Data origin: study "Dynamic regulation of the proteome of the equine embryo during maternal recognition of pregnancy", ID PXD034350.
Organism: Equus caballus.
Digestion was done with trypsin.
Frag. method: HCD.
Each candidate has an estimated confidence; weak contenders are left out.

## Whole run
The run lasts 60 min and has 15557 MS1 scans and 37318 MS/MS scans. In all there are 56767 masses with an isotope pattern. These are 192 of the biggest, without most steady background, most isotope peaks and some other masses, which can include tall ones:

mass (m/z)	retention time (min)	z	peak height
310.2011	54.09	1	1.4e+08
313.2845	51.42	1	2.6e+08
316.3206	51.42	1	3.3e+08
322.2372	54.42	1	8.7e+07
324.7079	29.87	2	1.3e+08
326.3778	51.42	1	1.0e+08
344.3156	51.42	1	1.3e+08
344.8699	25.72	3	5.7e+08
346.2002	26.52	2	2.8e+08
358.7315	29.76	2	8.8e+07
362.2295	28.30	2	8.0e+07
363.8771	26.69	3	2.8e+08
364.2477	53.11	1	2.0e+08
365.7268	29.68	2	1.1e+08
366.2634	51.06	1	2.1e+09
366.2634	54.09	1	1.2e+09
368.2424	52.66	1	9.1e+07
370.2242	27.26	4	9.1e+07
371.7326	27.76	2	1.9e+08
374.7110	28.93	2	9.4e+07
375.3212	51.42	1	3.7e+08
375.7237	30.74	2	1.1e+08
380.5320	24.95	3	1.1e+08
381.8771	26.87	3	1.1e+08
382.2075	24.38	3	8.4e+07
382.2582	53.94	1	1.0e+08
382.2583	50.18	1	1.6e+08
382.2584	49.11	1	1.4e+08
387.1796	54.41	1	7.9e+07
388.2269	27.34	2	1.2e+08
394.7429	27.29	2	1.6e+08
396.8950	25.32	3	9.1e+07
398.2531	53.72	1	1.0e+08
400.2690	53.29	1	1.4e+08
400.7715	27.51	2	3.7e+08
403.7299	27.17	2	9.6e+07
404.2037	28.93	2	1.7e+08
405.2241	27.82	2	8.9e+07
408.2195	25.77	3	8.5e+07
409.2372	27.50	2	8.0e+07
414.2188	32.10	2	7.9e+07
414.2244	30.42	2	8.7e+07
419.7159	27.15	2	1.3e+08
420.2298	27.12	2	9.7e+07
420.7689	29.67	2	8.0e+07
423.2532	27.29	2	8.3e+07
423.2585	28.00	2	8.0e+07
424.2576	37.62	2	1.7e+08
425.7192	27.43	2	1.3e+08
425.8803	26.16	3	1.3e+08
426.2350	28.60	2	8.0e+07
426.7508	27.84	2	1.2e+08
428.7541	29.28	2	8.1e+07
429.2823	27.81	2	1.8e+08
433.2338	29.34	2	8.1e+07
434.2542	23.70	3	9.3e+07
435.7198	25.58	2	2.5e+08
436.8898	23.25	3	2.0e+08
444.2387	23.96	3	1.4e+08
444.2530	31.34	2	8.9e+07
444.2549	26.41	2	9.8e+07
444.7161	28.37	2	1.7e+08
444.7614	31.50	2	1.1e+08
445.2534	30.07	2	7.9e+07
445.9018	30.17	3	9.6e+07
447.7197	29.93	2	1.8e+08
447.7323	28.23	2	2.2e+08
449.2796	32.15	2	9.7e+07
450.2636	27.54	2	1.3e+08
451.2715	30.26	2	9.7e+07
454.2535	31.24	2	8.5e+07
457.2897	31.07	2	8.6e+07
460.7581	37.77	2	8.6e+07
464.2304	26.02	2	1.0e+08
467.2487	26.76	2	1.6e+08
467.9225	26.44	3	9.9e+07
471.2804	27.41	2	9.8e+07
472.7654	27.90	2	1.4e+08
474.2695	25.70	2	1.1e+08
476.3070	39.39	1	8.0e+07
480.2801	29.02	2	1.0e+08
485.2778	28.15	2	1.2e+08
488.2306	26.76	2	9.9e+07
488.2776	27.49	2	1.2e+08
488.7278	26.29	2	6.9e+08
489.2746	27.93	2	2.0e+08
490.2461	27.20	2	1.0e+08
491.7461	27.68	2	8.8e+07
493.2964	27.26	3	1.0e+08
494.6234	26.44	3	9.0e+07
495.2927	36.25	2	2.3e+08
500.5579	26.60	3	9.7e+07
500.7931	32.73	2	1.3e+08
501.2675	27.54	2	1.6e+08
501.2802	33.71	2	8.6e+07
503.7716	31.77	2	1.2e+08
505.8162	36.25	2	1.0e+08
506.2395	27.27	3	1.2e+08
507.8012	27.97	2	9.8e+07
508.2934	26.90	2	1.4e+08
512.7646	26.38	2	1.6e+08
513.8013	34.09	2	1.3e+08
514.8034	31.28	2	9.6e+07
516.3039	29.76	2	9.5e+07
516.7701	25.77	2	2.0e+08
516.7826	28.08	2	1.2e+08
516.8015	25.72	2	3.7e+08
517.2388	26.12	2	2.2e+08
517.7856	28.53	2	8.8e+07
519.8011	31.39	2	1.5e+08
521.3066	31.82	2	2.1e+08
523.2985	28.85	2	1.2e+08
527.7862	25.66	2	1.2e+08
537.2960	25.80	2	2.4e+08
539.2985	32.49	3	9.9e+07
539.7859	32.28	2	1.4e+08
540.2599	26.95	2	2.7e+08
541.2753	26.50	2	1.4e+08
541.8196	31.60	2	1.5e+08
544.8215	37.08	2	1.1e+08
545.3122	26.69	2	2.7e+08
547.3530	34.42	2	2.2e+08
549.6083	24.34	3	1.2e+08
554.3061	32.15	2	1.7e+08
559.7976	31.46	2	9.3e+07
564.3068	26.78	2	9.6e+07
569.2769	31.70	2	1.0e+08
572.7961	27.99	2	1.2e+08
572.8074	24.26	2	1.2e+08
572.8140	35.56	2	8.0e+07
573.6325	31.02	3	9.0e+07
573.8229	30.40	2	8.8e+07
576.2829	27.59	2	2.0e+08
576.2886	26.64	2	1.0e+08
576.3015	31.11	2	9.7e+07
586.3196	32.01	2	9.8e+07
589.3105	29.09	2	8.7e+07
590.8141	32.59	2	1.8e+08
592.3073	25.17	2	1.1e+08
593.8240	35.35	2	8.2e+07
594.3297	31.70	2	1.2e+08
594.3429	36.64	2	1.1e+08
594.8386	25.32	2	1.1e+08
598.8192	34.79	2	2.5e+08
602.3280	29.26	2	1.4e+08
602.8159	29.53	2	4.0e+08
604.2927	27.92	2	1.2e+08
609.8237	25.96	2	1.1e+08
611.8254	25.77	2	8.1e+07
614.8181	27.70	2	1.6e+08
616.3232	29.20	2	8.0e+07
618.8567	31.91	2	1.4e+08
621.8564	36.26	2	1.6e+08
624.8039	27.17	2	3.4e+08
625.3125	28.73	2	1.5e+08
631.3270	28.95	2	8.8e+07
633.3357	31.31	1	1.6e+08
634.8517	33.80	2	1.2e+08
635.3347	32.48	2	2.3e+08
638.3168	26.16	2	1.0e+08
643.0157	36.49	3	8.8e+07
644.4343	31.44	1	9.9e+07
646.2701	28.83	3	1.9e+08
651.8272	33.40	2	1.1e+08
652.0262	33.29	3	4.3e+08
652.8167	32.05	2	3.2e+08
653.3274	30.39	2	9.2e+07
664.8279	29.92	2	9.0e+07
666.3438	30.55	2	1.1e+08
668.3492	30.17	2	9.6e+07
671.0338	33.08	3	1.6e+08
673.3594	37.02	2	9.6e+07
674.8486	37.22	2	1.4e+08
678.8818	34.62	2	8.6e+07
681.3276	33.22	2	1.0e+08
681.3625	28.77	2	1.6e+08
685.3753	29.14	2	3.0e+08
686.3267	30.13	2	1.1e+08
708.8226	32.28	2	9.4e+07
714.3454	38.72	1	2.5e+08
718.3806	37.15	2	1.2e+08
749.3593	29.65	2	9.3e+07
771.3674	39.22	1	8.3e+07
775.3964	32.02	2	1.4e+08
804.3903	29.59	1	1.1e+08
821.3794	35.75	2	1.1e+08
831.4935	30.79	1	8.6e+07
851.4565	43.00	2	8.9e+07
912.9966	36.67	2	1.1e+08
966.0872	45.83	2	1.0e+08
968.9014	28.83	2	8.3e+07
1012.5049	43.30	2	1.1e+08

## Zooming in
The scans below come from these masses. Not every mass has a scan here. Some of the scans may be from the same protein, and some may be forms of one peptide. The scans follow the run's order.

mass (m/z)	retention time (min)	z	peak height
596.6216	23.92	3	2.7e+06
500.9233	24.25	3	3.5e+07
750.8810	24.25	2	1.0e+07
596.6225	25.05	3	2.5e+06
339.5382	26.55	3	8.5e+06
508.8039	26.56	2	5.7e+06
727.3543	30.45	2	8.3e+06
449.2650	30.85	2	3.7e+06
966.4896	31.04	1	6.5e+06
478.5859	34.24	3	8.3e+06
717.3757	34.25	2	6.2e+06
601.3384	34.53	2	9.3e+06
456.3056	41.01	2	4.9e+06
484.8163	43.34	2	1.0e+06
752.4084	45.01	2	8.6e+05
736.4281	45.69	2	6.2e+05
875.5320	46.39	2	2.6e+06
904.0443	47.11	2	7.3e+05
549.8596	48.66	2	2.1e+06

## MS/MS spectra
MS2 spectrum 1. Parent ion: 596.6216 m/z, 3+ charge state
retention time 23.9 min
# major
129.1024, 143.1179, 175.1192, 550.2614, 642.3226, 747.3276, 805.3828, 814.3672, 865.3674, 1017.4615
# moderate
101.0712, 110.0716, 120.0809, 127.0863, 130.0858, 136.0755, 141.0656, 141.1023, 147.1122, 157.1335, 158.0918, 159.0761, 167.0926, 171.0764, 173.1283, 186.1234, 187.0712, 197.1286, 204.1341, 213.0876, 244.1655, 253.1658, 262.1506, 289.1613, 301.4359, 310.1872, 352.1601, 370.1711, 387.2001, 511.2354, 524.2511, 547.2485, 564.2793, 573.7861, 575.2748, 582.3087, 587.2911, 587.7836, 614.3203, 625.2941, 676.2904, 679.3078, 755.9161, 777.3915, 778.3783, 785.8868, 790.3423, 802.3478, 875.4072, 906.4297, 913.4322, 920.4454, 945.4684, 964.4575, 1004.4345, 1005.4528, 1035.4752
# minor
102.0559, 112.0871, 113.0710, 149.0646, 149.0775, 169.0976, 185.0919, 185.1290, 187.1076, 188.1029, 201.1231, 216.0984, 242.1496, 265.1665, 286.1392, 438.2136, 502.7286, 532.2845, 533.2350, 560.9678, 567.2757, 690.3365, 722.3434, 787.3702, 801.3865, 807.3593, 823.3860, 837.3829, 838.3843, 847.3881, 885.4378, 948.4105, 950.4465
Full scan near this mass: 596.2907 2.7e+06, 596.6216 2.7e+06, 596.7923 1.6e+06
Explained peaks: 175.1192 is y1; 289.1613 is y2; 547.2485 is y4; 676.2904 is y5; 747.3276 is y6; 875.4072 is y7; 438.2136 is y7^2; 587.7836 is y10^2; 286.1392 is b2; 814.3672 is b7; 913.4322 is b8; 807.3593 is b14^2; 158.0918 is y1-NH3; 885.4378 is a8; 102.0559 is imm E; 112.0871 is imm R-NH3
Sequence: LD(cam)GRDAEVKAEEENR (35%); alternatively (cam)-LDGRDAEVKAEEENR (30%); alternatively LDGRD(cam)AEVKAEEENR (5%); alternatively something unlisted (30%)
The site of the modification is ambiguous.

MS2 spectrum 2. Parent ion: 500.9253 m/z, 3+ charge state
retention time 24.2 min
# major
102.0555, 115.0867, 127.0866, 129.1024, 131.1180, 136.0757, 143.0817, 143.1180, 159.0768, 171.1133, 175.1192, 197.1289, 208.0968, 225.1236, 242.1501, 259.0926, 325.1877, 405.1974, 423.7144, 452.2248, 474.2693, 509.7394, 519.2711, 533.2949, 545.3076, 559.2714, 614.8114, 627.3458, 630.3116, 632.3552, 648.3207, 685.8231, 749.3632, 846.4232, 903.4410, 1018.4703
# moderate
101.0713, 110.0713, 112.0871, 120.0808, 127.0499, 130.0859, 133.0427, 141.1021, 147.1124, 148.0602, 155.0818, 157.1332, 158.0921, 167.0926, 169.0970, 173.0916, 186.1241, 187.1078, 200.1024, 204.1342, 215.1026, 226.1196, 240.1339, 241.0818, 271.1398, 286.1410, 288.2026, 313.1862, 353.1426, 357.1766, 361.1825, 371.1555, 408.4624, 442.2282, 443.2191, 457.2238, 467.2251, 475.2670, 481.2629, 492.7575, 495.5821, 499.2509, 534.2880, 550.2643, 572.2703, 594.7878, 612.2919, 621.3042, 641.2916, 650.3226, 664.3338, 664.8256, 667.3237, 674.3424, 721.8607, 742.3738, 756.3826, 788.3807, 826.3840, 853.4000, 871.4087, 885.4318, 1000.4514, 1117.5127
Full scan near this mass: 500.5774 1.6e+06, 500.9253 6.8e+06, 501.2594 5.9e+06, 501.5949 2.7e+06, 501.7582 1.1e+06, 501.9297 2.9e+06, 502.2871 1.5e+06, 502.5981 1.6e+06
Explained peaks: 148.0602 is y1; 405.1974 is y3; 533.2949 is y4; 648.3207 is y5; 749.3632 is y6; 846.4232 is y7; 423.7144 is y7^2; 903.4410 is y8; 452.2248 is y8^2; 1018.4703 is y9; 509.7394 is y9^2; 559.2714 is y10^2; 594.7878 is y11^2; 630.3116 is y12^2; 242.1501 is b2; 313.1862 is b3; 259.0926 is y2-H2O; 885.4318 is y8-H2O; 443.2191 is y8-H2O^2; 1000.4514 is y9-H2O; 550.2643 is y10-H2O^2; 621.3042 is y12-H2O^2; 685.8231 is y13-NH3^2; 225.1236 is b2-NH3; 271.1398 is internal-QAA; 286.1410 is internal-AVD; 357.1766 is internal-AAVD; 371.1555 is internal-DGPT; 442.2282 is internal-PTDK; 101.0713 is imm Q; 102.0555 is imm E
Sequence: LQAAVDGPTDKKEE (99%)

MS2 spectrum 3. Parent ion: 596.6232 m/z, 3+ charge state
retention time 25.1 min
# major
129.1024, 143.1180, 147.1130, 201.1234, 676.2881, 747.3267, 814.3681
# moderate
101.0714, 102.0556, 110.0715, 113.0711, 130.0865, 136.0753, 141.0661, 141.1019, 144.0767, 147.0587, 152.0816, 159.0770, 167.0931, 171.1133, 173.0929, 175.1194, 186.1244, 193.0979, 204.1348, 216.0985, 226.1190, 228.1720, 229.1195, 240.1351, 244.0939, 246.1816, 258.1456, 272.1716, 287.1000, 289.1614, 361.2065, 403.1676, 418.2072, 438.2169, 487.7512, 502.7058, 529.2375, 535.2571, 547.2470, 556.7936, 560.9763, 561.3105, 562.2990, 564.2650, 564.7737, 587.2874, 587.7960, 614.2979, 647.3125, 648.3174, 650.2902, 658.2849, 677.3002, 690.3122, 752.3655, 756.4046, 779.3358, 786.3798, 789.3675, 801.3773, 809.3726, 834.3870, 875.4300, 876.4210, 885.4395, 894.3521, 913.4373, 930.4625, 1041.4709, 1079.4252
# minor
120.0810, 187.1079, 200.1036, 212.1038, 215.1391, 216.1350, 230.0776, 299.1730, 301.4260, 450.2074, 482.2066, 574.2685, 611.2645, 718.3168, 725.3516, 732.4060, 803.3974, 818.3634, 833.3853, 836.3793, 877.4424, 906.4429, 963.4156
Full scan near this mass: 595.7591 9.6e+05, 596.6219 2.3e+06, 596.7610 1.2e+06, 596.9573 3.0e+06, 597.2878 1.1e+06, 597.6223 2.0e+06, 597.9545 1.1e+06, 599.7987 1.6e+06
Explained peaks: 175.1194 is y1; 289.1614 is y2; 418.2072 is y3; 547.2470 is y4; 676.2881 is y5; 747.3267 is y6; 875.4300 is y7; 438.2169 is y7^2; 487.7512 is y8^2; 587.7960 is y10^2; 809.3726 is y14^2; 171.1133 is b1; 614.2979 is b5; 814.3681 is b7; 913.4373 is b8; 556.7936 is b10^2; 529.2375 is y4-H2O; 658.2849 is y5-H2O; 143.1180 is a1; 258.1456 is a2; 786.3798 is a7; 885.4395 is a8; 102.0556 is imm E
Sequence: (cam)-LDGRDAEVKAEEENR (80%); alternatively something unlisted (20%)

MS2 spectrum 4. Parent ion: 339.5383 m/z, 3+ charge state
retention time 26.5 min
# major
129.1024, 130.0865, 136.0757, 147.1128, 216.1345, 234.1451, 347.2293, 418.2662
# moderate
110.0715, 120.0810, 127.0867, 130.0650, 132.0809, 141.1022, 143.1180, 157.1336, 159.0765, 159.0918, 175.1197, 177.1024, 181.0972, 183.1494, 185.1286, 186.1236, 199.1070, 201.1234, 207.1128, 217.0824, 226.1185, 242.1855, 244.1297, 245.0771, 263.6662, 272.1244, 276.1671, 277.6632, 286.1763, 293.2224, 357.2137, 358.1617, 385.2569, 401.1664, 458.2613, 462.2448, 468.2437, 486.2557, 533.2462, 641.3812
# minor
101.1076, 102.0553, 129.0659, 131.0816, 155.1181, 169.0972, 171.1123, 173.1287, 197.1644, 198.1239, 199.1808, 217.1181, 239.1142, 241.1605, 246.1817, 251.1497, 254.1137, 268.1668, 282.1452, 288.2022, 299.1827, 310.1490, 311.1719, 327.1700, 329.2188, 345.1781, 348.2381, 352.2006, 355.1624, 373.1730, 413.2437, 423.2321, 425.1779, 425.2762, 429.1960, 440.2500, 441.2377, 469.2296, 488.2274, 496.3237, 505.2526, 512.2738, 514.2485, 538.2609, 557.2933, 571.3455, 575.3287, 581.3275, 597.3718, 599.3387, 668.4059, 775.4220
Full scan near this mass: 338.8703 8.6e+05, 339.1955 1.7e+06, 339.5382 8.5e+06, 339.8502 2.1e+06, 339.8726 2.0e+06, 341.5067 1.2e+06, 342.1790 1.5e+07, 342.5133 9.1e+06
Explained peaks: 147.1128 is y1; 234.1451 is y2; 347.2293 is y3; 418.2662 is y4; 775.4220 is y7; 242.1855 is b2; 357.2137 is b3; 486.2557 is b4; 599.3387 is b5; 129.1024 is y1-H2O; 130.0865 is y1-NH3; 216.1345 is y2-H2O; 217.1181 is y2-NH3; 201.1234 is y4-NH3^2; 468.2437 is b4-H2O; 469.2296 is b4-NH3; 581.3275 is b5-H2O; 329.2188 is a3; 458.2613 is a4; 571.3455 is a5; 355.1624 is internal-KDE-H2O; 358.1617 is internal-DEL; 373.1730 is internal-KDE; 429.1960 is internal-DELA; 101.1076 is imm K; 102.0553 is imm E
Sequence: LKDELAISK (99%)

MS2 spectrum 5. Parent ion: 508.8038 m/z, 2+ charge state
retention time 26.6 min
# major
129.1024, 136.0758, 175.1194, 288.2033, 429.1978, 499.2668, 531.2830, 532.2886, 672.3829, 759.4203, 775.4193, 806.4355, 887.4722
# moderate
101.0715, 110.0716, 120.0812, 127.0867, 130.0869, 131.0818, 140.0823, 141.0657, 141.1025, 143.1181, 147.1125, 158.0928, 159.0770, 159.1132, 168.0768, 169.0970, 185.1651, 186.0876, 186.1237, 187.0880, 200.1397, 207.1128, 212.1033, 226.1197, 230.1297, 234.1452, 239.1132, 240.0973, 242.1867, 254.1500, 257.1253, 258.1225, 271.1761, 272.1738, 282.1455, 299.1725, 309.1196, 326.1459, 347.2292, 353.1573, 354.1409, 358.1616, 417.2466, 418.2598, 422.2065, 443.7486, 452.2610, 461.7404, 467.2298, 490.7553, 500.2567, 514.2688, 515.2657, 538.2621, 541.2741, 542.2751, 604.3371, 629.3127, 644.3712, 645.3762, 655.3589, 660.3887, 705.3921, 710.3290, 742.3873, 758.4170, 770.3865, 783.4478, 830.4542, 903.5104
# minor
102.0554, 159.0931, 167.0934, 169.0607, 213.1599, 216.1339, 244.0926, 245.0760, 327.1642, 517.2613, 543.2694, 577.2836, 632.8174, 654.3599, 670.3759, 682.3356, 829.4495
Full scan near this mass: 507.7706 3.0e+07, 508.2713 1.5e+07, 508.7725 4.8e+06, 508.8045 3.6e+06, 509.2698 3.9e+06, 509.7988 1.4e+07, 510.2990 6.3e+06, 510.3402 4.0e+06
Same neutral mass as scan 4, in a different charge state and at about the same time. Recurring here: that scan's b2, y1, y2, y3, y4 and y7.
Explained peaks: 147.1125 is y1; 234.1452 is y2; 347.2292 is y3; 418.2598 is y4; 660.3887 is y6; 775.4193 is y7; 903.5104 is y8; 452.2610 is y8^2; 242.1867 is b2; 670.3759 is b6; 783.4478 is b7; 129.1024 is y1-H2O; 130.0869 is y1-NH3; 216.1339 is y2-H2O; 443.7486 is y8-NH3^2; 102.0554 is imm E
Sequence: LKDELAISK (90%)
Another precursor seems to contribute: QGANINEIR, charge 2, m/z 507.77; its peaks: 175.1194 is y1; 186.0876 is b2; 257.1253 is b3; 288.2033 is y2; 417.2466 is y3; 644.3712 is y5; 758.4170 is y6; 829.4495 is y7

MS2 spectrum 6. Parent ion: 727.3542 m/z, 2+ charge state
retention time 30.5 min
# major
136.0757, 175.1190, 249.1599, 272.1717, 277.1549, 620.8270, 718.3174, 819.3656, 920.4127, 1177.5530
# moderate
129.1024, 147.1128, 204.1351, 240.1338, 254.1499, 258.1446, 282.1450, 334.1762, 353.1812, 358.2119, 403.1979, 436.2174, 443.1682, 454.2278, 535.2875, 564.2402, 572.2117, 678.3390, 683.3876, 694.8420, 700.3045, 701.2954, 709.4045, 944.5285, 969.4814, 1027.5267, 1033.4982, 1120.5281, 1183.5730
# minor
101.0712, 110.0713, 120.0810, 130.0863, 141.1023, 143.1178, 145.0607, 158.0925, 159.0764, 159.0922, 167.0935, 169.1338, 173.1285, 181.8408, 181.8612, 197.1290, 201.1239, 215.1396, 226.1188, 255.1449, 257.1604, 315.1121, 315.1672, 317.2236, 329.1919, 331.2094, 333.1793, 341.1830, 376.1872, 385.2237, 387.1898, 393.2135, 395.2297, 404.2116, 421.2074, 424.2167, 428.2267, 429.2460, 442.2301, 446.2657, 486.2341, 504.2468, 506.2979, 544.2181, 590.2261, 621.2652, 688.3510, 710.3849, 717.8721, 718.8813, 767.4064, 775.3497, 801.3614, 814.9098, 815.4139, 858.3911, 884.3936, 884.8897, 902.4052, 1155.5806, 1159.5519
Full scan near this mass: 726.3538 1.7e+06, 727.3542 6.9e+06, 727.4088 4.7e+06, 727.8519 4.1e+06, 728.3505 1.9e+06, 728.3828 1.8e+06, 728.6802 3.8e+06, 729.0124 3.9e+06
Explained peaks: 147.1128 is y1; 404.2116 is y3; 564.2402 is y4; 621.2652 is y5; 718.3174 is y6; 819.3656 is y7; 920.4127 is y8; 1033.4982 is y9; 1120.5281 is y10; 1177.5530 is y11; 277.1549 is b2; 334.1762 is b3; 421.2074 is b4; 129.1024 is y1-H2O; 130.0863 is y1-NH3; 258.1446 is y2-H2O; 387.1898 is y3-NH3; 700.3045 is y6-H2O; 701.2954 is y6-NH3; 801.3614 is y7-H2O; 902.4052 is y8-H2O; 403.1979 is b4-H2O; 249.1599 is a2; 393.2135 is a4; 145.0607 is internal-GS; 173.1285 is internal-SL-CO; 197.1290 is internal-LT-H2O; 201.1239 is internal-SL; 215.1396 is internal-LT; 315.1121 is internal-PGC(cam); 443.1682 is internal-PGC(cam)Q; 572.2117 is internal-PGC(cam)QE; 101.0712 is imm Q; 136.0757 is imm Y
Sequence: YLGSLTTPGC(cam)QEK (99%)

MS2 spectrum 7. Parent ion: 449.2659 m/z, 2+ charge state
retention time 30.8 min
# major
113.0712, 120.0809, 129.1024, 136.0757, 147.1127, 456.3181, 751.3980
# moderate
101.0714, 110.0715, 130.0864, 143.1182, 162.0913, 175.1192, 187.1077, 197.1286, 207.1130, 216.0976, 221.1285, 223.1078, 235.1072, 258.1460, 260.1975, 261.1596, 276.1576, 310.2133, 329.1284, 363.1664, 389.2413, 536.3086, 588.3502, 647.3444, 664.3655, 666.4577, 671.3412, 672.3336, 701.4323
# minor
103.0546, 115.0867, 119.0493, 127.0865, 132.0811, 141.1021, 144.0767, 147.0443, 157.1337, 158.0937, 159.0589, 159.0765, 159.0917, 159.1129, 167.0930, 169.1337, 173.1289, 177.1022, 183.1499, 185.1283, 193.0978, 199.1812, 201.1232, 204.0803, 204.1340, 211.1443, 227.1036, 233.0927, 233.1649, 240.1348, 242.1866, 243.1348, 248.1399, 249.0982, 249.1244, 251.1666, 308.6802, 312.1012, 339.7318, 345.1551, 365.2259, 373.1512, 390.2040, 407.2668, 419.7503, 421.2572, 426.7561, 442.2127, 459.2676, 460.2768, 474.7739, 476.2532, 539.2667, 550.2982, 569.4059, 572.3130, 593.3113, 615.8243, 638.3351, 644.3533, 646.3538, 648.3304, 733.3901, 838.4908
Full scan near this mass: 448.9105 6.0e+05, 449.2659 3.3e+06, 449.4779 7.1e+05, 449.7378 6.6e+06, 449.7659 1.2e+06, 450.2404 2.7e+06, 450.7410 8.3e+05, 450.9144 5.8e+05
Explained peaks: -
Sequence: not identified

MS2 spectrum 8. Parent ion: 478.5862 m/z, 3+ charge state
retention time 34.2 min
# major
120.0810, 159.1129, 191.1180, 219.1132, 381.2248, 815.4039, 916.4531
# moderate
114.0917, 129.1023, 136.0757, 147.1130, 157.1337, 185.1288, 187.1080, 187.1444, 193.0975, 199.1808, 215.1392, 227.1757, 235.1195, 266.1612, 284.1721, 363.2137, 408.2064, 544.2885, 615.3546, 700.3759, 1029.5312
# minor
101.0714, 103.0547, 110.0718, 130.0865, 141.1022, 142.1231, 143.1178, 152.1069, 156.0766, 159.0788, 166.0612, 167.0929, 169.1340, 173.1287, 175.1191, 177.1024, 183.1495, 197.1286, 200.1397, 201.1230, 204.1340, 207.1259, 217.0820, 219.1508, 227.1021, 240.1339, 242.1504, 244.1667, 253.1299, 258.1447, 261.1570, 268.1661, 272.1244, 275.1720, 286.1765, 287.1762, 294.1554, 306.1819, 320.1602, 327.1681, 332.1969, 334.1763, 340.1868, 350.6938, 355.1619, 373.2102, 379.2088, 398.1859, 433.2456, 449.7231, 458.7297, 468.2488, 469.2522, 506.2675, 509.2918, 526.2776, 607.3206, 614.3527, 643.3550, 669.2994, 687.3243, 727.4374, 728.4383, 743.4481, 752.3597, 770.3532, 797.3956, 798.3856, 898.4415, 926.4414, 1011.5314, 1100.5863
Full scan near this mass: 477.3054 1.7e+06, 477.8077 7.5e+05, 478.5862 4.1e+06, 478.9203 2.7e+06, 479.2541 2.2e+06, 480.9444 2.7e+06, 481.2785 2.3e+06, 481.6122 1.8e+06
Explained peaks: 147.1130 is y1; 284.1721 is y2; 381.2248 is y3; 191.1180 is y3^2; 544.2885 is y4; 643.3550 is y5; 700.3759 is y6; 350.6938 is y6^2; 815.4039 is y7; 408.2064 is y7^2; 916.4531 is y8; 458.7297 is y8^2; 1029.5312 is y9; 187.1080 is b2; 334.1763 is b3; 129.1023 is y1-H2O; 130.0865 is y1-NH3; 266.1612 is y2-H2O; 363.2137 is y3-H2O; 526.2776 is y4-H2O; 798.3856 is y7-NH3; 898.4415 is y8-H2O; 449.7231 is y8-H2O^2; 1011.5314 is y9-H2O; 506.2675 is y9-H2O^2; 159.1129 is a2; 306.1819 is a3; 157.1337 is internal-AL-CO; 185.1288 is internal-AL; 187.1444 is internal-LT-CO; 197.1286 is internal-LT-H2O; 207.1259 is internal-PH-CO; 215.1392 is internal-LT; 217.0820 is internal-TN(deam); 219.1132 is internal-FA; 235.1195 is internal-PH; 268.1661 is internal-ALT-H2O; 272.1244 is internal-N(deam)GV; 286.1765 is internal-ALT; 320.1602 is internal-GVY; 332.1969 is internal-FAL; 398.1859 is internal-YPH; 433.2456 is internal-FALT; 110.0718 is imm H; 120.0810 is imm F; 136.0757 is imm Y
Sequence: SVFALTN(deam)GVYPHK (99%)

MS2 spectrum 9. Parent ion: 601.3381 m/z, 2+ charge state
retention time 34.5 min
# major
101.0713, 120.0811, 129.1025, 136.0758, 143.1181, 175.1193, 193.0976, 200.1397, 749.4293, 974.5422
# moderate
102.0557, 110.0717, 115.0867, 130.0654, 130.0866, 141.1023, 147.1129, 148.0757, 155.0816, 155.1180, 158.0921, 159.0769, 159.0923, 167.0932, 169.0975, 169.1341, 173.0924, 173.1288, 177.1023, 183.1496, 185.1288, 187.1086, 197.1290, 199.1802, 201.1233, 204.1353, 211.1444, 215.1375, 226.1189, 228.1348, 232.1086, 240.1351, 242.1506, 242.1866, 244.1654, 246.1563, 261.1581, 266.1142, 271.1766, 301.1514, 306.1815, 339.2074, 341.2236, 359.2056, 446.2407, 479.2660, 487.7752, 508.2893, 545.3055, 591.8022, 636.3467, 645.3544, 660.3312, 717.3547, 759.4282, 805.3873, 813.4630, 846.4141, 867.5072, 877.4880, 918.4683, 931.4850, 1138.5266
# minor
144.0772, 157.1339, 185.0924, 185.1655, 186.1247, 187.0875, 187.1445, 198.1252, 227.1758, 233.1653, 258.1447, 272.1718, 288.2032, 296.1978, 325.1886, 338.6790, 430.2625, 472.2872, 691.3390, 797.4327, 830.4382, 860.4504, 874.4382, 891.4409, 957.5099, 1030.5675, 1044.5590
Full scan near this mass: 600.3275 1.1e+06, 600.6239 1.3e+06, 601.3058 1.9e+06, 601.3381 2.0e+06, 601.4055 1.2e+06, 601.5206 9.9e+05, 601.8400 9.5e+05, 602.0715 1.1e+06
Explained peaks: 175.1193 is y1; 288.2032 is y2; 508.2893 is y4; 636.3467 is y5; 749.4293 is y6; 877.4880 is y7; 974.5422 is y8; 487.7752 is y8^2; 228.1348 is b2; 325.1886 is b3; 158.0921 is y1-NH3; 271.1766 is y2-NH3; 957.5099 is y8-NH3; 479.2660 is y8-NH3^2; 101.0713 is a1; 200.1397 is a2; 136.0758 is imm Y
Sequence: (cam)-AVPQLQGYLR (70%); alternatively something unlisted (30%)

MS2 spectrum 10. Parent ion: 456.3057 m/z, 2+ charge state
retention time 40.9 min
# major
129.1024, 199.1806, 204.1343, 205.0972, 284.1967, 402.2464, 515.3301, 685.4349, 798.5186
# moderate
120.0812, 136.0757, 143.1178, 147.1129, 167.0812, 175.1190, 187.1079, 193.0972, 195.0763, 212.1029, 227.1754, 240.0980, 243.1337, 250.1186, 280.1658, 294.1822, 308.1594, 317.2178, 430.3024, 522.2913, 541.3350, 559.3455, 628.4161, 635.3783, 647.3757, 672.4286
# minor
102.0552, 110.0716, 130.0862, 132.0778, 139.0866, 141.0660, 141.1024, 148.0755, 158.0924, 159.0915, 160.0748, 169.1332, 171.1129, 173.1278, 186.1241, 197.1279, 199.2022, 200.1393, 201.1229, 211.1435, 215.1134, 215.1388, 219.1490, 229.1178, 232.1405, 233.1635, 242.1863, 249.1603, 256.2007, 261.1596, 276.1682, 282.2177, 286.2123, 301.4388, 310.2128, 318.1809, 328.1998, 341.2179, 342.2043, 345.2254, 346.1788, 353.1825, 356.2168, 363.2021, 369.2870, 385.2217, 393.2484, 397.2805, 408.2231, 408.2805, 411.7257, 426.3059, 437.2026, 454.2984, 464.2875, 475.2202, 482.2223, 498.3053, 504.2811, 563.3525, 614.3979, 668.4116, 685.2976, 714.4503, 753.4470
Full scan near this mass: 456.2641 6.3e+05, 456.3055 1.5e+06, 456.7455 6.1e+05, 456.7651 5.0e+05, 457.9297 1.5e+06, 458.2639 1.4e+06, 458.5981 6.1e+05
Explained peaks: 175.1190 is y1; 232.1405 is y2; 345.2254 is y3; 402.2464 is y4; 515.3301 is y5; 628.4161 is y6; 685.4349 is y7; 798.5186 is y8; 227.1754 is b2; 284.1967 is b3; 397.2805 is b4; 158.0924 is y1-NH3; 215.1134 is y2-NH3; 328.1998 is y3-NH3; 385.2217 is y4-NH3; 498.3053 is y5-NH3; 668.4116 is y7-NH3; 199.1806 is a2; 256.2007 is a3; 369.2870 is a4; 143.1178 is internal-LG-CO; 171.1129 is internal-LG; 341.2179 is internal-GILG
Sequence: ILGILGLGR (99%)

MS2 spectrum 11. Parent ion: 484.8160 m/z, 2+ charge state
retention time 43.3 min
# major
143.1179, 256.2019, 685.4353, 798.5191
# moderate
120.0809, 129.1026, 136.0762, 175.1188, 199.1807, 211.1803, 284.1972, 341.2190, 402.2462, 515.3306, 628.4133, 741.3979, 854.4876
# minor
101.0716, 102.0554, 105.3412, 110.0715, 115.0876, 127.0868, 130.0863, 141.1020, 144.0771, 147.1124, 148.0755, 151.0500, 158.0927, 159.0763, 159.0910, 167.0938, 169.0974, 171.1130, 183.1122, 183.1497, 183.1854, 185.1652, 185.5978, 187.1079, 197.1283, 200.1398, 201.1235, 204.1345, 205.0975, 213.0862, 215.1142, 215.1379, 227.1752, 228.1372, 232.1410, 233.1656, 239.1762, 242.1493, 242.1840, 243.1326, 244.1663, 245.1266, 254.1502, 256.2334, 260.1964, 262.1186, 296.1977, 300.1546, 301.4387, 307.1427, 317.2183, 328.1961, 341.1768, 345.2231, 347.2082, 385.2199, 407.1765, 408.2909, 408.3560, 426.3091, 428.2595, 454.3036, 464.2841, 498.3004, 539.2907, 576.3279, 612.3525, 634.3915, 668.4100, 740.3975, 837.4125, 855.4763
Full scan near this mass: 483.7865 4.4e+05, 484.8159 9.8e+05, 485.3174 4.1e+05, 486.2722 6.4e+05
Against scan 10, the neutral mass is about 57.02 Da heavier. Shared peaks include scan 10's y1, y2, y3, y4, y5, y6, y7 and y8. Shifted by that mass: scan 10's b2 to 284.1972, b3 to 341.2190, b4 to 454.3036.
Explained peaks: 175.1188 is y1; 232.1410 is y2; 345.2231 is y3; 402.2462 is y4; 515.3306 is y5; 628.4133 is y6; 685.4353 is y7; 798.5191 is y8; 171.1130 is b1; 284.1972 is b2; 341.2190 is b3; 454.3036 is b4; 158.0927 is y1-NH3; 215.1142 is y2-NH3; 328.1961 is y3-NH3; 385.2199 is y4-NH3; 498.3004 is y5-NH3; 668.4100 is y7-NH3; 143.1179 is a1; 256.2019 is a2; 426.3091 is a4; 199.1807 is internal-IL-CO; 227.1752 is internal-IL
Sequence: (cam)-ILGILGLGR (90%)

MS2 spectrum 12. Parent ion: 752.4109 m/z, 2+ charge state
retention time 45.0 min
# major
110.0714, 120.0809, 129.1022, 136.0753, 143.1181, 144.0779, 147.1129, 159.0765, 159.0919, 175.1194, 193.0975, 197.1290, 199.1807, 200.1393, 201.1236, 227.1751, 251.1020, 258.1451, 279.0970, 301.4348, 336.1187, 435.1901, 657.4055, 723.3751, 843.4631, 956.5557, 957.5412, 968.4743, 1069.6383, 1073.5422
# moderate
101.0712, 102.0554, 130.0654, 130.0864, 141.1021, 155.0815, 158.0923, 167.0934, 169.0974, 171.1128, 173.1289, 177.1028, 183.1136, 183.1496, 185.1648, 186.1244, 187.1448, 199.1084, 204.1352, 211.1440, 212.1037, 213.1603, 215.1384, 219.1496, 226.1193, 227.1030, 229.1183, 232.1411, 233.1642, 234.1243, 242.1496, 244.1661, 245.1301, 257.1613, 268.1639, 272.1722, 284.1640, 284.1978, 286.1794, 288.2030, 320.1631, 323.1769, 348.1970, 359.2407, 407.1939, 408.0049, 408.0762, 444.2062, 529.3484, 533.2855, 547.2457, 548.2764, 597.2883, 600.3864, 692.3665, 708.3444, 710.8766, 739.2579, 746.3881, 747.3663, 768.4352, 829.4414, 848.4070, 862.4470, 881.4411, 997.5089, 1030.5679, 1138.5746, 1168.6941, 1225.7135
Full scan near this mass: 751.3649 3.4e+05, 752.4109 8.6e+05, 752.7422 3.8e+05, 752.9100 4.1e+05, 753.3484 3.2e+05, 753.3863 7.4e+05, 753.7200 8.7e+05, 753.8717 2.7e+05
Explained peaks: 175.1194 is y1; 288.2030 is y2; 359.2407 is y3; 529.3484 is y5; 600.3864 is y6; 657.4055 is y7; 843.4631 is y8; 956.5557 is y9; 1069.6383 is y10; 1168.6941 is y11; 1225.7135 is y12; 279.0970 is b2; 336.1187 is b3; 435.1901 is b4; 548.2764 is b5; 158.0923 is y1-NH3; 251.1020 is a2; 407.1939 is a4; 242.1496 is internal-AGL; 320.1631 is internal-YGV; 136.0753 is imm Y
Sequence: DYGVLLE(cam)GAGLALR (90%)

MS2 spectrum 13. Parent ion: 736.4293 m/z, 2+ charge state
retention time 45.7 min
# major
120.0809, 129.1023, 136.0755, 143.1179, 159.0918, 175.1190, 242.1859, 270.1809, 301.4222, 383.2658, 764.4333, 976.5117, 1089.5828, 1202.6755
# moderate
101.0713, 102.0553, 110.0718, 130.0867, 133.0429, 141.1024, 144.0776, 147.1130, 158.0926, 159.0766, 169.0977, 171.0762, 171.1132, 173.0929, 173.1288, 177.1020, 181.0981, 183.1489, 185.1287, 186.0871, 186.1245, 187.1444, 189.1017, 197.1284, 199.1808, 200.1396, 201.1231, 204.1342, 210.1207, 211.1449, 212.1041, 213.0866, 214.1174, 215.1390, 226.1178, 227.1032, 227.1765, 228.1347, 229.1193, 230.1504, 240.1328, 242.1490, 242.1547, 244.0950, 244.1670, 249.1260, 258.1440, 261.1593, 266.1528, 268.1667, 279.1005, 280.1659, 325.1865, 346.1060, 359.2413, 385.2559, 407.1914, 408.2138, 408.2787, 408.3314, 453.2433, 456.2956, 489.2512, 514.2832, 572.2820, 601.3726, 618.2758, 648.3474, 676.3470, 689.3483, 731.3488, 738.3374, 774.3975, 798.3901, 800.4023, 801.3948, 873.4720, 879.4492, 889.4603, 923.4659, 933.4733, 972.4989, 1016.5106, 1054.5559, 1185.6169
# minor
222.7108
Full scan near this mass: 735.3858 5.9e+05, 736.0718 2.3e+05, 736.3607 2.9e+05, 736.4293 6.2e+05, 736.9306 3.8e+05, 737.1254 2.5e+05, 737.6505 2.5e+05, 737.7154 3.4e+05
Explained peaks: 175.1190 is y1; 359.2413 is y3; 601.3726 is y5; 764.4333 is y6; 879.4492 is y7; 976.5117 is y8; 1089.5828 is y9; 1202.6755 is y10; 171.1132 is b1; 270.1809 is b2; 383.2658 is b3; 158.0926 is y1-NH3; 143.1179 is a1; 242.1859 is a2; 183.1489 is internal-LP-CO; 185.1287 is internal-IA; 199.1808 is internal-IL-CO; 211.1449 is internal-LP; 213.0866 is internal-PD; 227.1765 is internal-IL; 279.1005 is internal-DY; 618.2758 is internal-PDYLE; 102.0553 is imm E; 136.0755 is imm Y
Sequence: (cam)-IVILPDYLEIAR (85%); alternatively something unlisted (15%)

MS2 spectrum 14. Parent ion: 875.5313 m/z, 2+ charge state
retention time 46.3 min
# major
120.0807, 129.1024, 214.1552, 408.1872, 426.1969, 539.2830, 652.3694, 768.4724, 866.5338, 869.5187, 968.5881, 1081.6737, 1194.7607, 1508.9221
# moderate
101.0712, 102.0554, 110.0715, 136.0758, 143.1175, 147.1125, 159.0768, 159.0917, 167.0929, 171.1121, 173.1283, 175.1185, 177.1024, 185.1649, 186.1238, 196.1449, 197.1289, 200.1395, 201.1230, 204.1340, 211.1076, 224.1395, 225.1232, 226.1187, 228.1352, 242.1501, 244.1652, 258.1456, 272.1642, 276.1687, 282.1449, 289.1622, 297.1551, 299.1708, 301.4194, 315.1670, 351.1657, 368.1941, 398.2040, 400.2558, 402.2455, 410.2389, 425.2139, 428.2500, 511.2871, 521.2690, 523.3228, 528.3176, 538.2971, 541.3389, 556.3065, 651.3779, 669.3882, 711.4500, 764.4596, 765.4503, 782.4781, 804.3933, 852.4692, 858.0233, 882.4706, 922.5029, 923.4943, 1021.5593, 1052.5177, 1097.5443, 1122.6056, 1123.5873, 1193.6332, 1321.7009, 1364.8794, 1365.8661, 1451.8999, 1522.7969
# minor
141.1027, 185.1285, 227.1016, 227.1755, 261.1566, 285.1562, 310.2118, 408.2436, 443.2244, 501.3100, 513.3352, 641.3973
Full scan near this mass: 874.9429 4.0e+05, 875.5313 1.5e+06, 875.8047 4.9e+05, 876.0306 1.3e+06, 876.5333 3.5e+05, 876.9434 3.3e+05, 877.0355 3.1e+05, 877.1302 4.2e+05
Explained peaks: 175.1185 is y1; 289.1622 is y2; 402.2455 is y3; 501.3100 is y4; 711.4500 is y6; 768.4724 is y7; 869.5187 is y8; 968.5881 is y9; 1081.6737 is y10; 541.3389 is y10^2; 1194.7607 is y11; 1451.8999 is y14; 1508.9221 is y15; 242.1501 is b2; 299.1708 is b3; 443.2244 is b5; 556.3065 is b6; 669.3882 is b7; 782.4781 is b8; 224.1395 is b2-H2O; 225.1232 is b2-NH3; 282.1449 is b3-NH3; 368.1941 is b4-H2O; 425.2139 is b5-H2O; 426.1969 is b5-NH3; 538.2971 is b6-H2O; 539.2830 is b6-NH3; 651.3779 is b7-H2O; 652.3694 is b7-NH3; 764.4596 is b8-H2O; 765.4503 is b8-NH3; 101.0712 is a1; 214.1552 is a2; 528.3176 is a6; 641.3973 is a7; 866.5338 is precursor-H2O^2; 143.1175 is internal-LG-CO; 159.0768 is internal-TG; 171.1121 is internal-LG; 173.1283 is internal-VT-CO; 200.1395 is internal-LN-CO; 201.1230 is internal-VT; 227.1755 is internal-LL; 228.1352 is internal-LN; 258.1456 is internal-LGS; 310.2118 is internal-PLV; 315.1670 is internal-LGSG
Sequence: QLGSGLLLVTGPLVLNR (99%)

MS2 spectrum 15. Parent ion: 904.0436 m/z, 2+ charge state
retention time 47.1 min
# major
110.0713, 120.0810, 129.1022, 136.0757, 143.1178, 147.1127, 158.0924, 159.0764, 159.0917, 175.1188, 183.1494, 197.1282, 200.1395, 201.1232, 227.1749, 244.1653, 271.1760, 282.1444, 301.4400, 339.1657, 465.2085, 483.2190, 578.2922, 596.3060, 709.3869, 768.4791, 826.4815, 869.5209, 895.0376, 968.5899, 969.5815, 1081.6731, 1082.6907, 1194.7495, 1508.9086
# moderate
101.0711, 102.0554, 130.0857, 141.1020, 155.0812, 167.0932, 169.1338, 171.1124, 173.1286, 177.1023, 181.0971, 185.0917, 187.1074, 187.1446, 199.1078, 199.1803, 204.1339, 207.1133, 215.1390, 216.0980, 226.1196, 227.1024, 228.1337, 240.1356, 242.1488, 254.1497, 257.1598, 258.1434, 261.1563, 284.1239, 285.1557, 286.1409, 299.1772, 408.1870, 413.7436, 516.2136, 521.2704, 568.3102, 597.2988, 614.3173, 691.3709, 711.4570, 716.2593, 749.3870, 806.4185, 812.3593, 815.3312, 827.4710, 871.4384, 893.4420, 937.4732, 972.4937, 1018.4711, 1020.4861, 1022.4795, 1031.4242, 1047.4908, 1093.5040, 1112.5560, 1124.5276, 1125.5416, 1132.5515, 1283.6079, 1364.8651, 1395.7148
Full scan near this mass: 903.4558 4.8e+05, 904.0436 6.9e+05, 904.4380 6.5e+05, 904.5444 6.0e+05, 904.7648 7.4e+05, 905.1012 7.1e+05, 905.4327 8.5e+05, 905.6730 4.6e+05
Explained peaks: -
Sequence: no peptide assigned

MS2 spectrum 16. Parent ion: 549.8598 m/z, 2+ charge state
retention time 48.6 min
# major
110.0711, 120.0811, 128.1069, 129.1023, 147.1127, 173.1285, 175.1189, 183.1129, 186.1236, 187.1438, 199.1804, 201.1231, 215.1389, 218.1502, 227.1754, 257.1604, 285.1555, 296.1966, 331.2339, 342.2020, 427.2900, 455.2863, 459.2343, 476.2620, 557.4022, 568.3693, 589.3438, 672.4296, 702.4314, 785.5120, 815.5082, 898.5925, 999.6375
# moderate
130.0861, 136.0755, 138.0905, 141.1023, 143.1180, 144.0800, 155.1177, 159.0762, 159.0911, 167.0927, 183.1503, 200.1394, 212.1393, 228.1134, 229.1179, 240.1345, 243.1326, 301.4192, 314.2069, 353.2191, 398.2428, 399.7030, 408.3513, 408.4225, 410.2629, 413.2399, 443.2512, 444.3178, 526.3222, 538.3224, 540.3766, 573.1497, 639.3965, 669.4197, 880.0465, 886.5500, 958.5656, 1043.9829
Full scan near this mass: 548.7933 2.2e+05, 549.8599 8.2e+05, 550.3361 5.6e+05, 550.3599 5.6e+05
Explained peaks: 147.1127 is y1; 218.1502 is y2; 331.2339 is y3; 444.3178 is y4; 557.4022 is y5; 672.4296 is y6; 785.5120 is y7; 898.5925 is y8; 999.6375 is y9; 201.1231 is b2; 314.2069 is b3; 427.2900 is b4; 129.1023 is y1-H2O; 130.0861 is y1-NH3; 200.1394 is y2-H2O; 540.3766 is y5-NH3; 183.1129 is b2-H2O; 296.1966 is b3-H2O; 173.1285 is a2; 342.2020 is internal-LLD; 443.2512 is internal-TLLD; 455.2863 is internal-LLDL
Sequence: VTLLDLIIAK (99%)

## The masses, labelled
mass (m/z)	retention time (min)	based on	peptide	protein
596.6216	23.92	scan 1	LD(cam)GRDAEVKAEEENR (only a guess)	BCAP31, if the peptide is right
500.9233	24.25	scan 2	LQAAVDGPTDKKEE	BCAP31
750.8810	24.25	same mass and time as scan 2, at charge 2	LQAAVDGPTDKKEE	BCAP31
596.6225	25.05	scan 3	(cam)-LDGRDAEVKAEEENR (uncertain)	BCAP31, if the peptide is right
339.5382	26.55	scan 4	LKDELAISK	BCAP31
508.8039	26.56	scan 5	LKDELAISK	BCAP31
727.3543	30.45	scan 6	YLGSLTTPGC(cam)QEK	CA4
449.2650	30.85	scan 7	no label	-
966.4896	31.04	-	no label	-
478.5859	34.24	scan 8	SVFALTN(deam)GVYPHK	60S ribosomal protein L6 (A0A9L0TLM5)
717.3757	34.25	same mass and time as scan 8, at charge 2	SVFALTN(deam)GVYPHK	60S ribosomal protein L6 (A0A9L0TLM5)
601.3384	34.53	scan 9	(cam)-AVPQLQGYLR (uncertain)	60S ribosomal protein L6 (A0A9L0TLM5), if the peptide is right
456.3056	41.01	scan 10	ILGILGLGR	PHGDH
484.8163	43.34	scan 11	(cam)-ILGILGLGR	PHGDH
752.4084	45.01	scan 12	DYGVLLE(cam)GAGLALR	PRDX3
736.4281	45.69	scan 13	(cam)-IVILPDYLEIAR	USP5
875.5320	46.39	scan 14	QLGSGLLLVTGPLVLNR	60S ribosomal protein L6 (A0A9L0TLM5)
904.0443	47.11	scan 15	no label	-
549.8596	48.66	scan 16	VTLLDLIIAK	ATXN10

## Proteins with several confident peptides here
- Scans 2, 4 and 5: 2 peptides of B-cell receptor-associated protein (BCAP31, A0A3Q2HD05). These scans cover residues 211-219 and 253-266 of its 266 residues. Scans 1 and 3 may belong here too.
- Scans 8 and 14: 2 peptides of 60S ribosomal protein L6 (A0A9L0TLM5). These scans cover residues 198-214 and 304-316 of its 319 residues. Scan 9 may belong here too.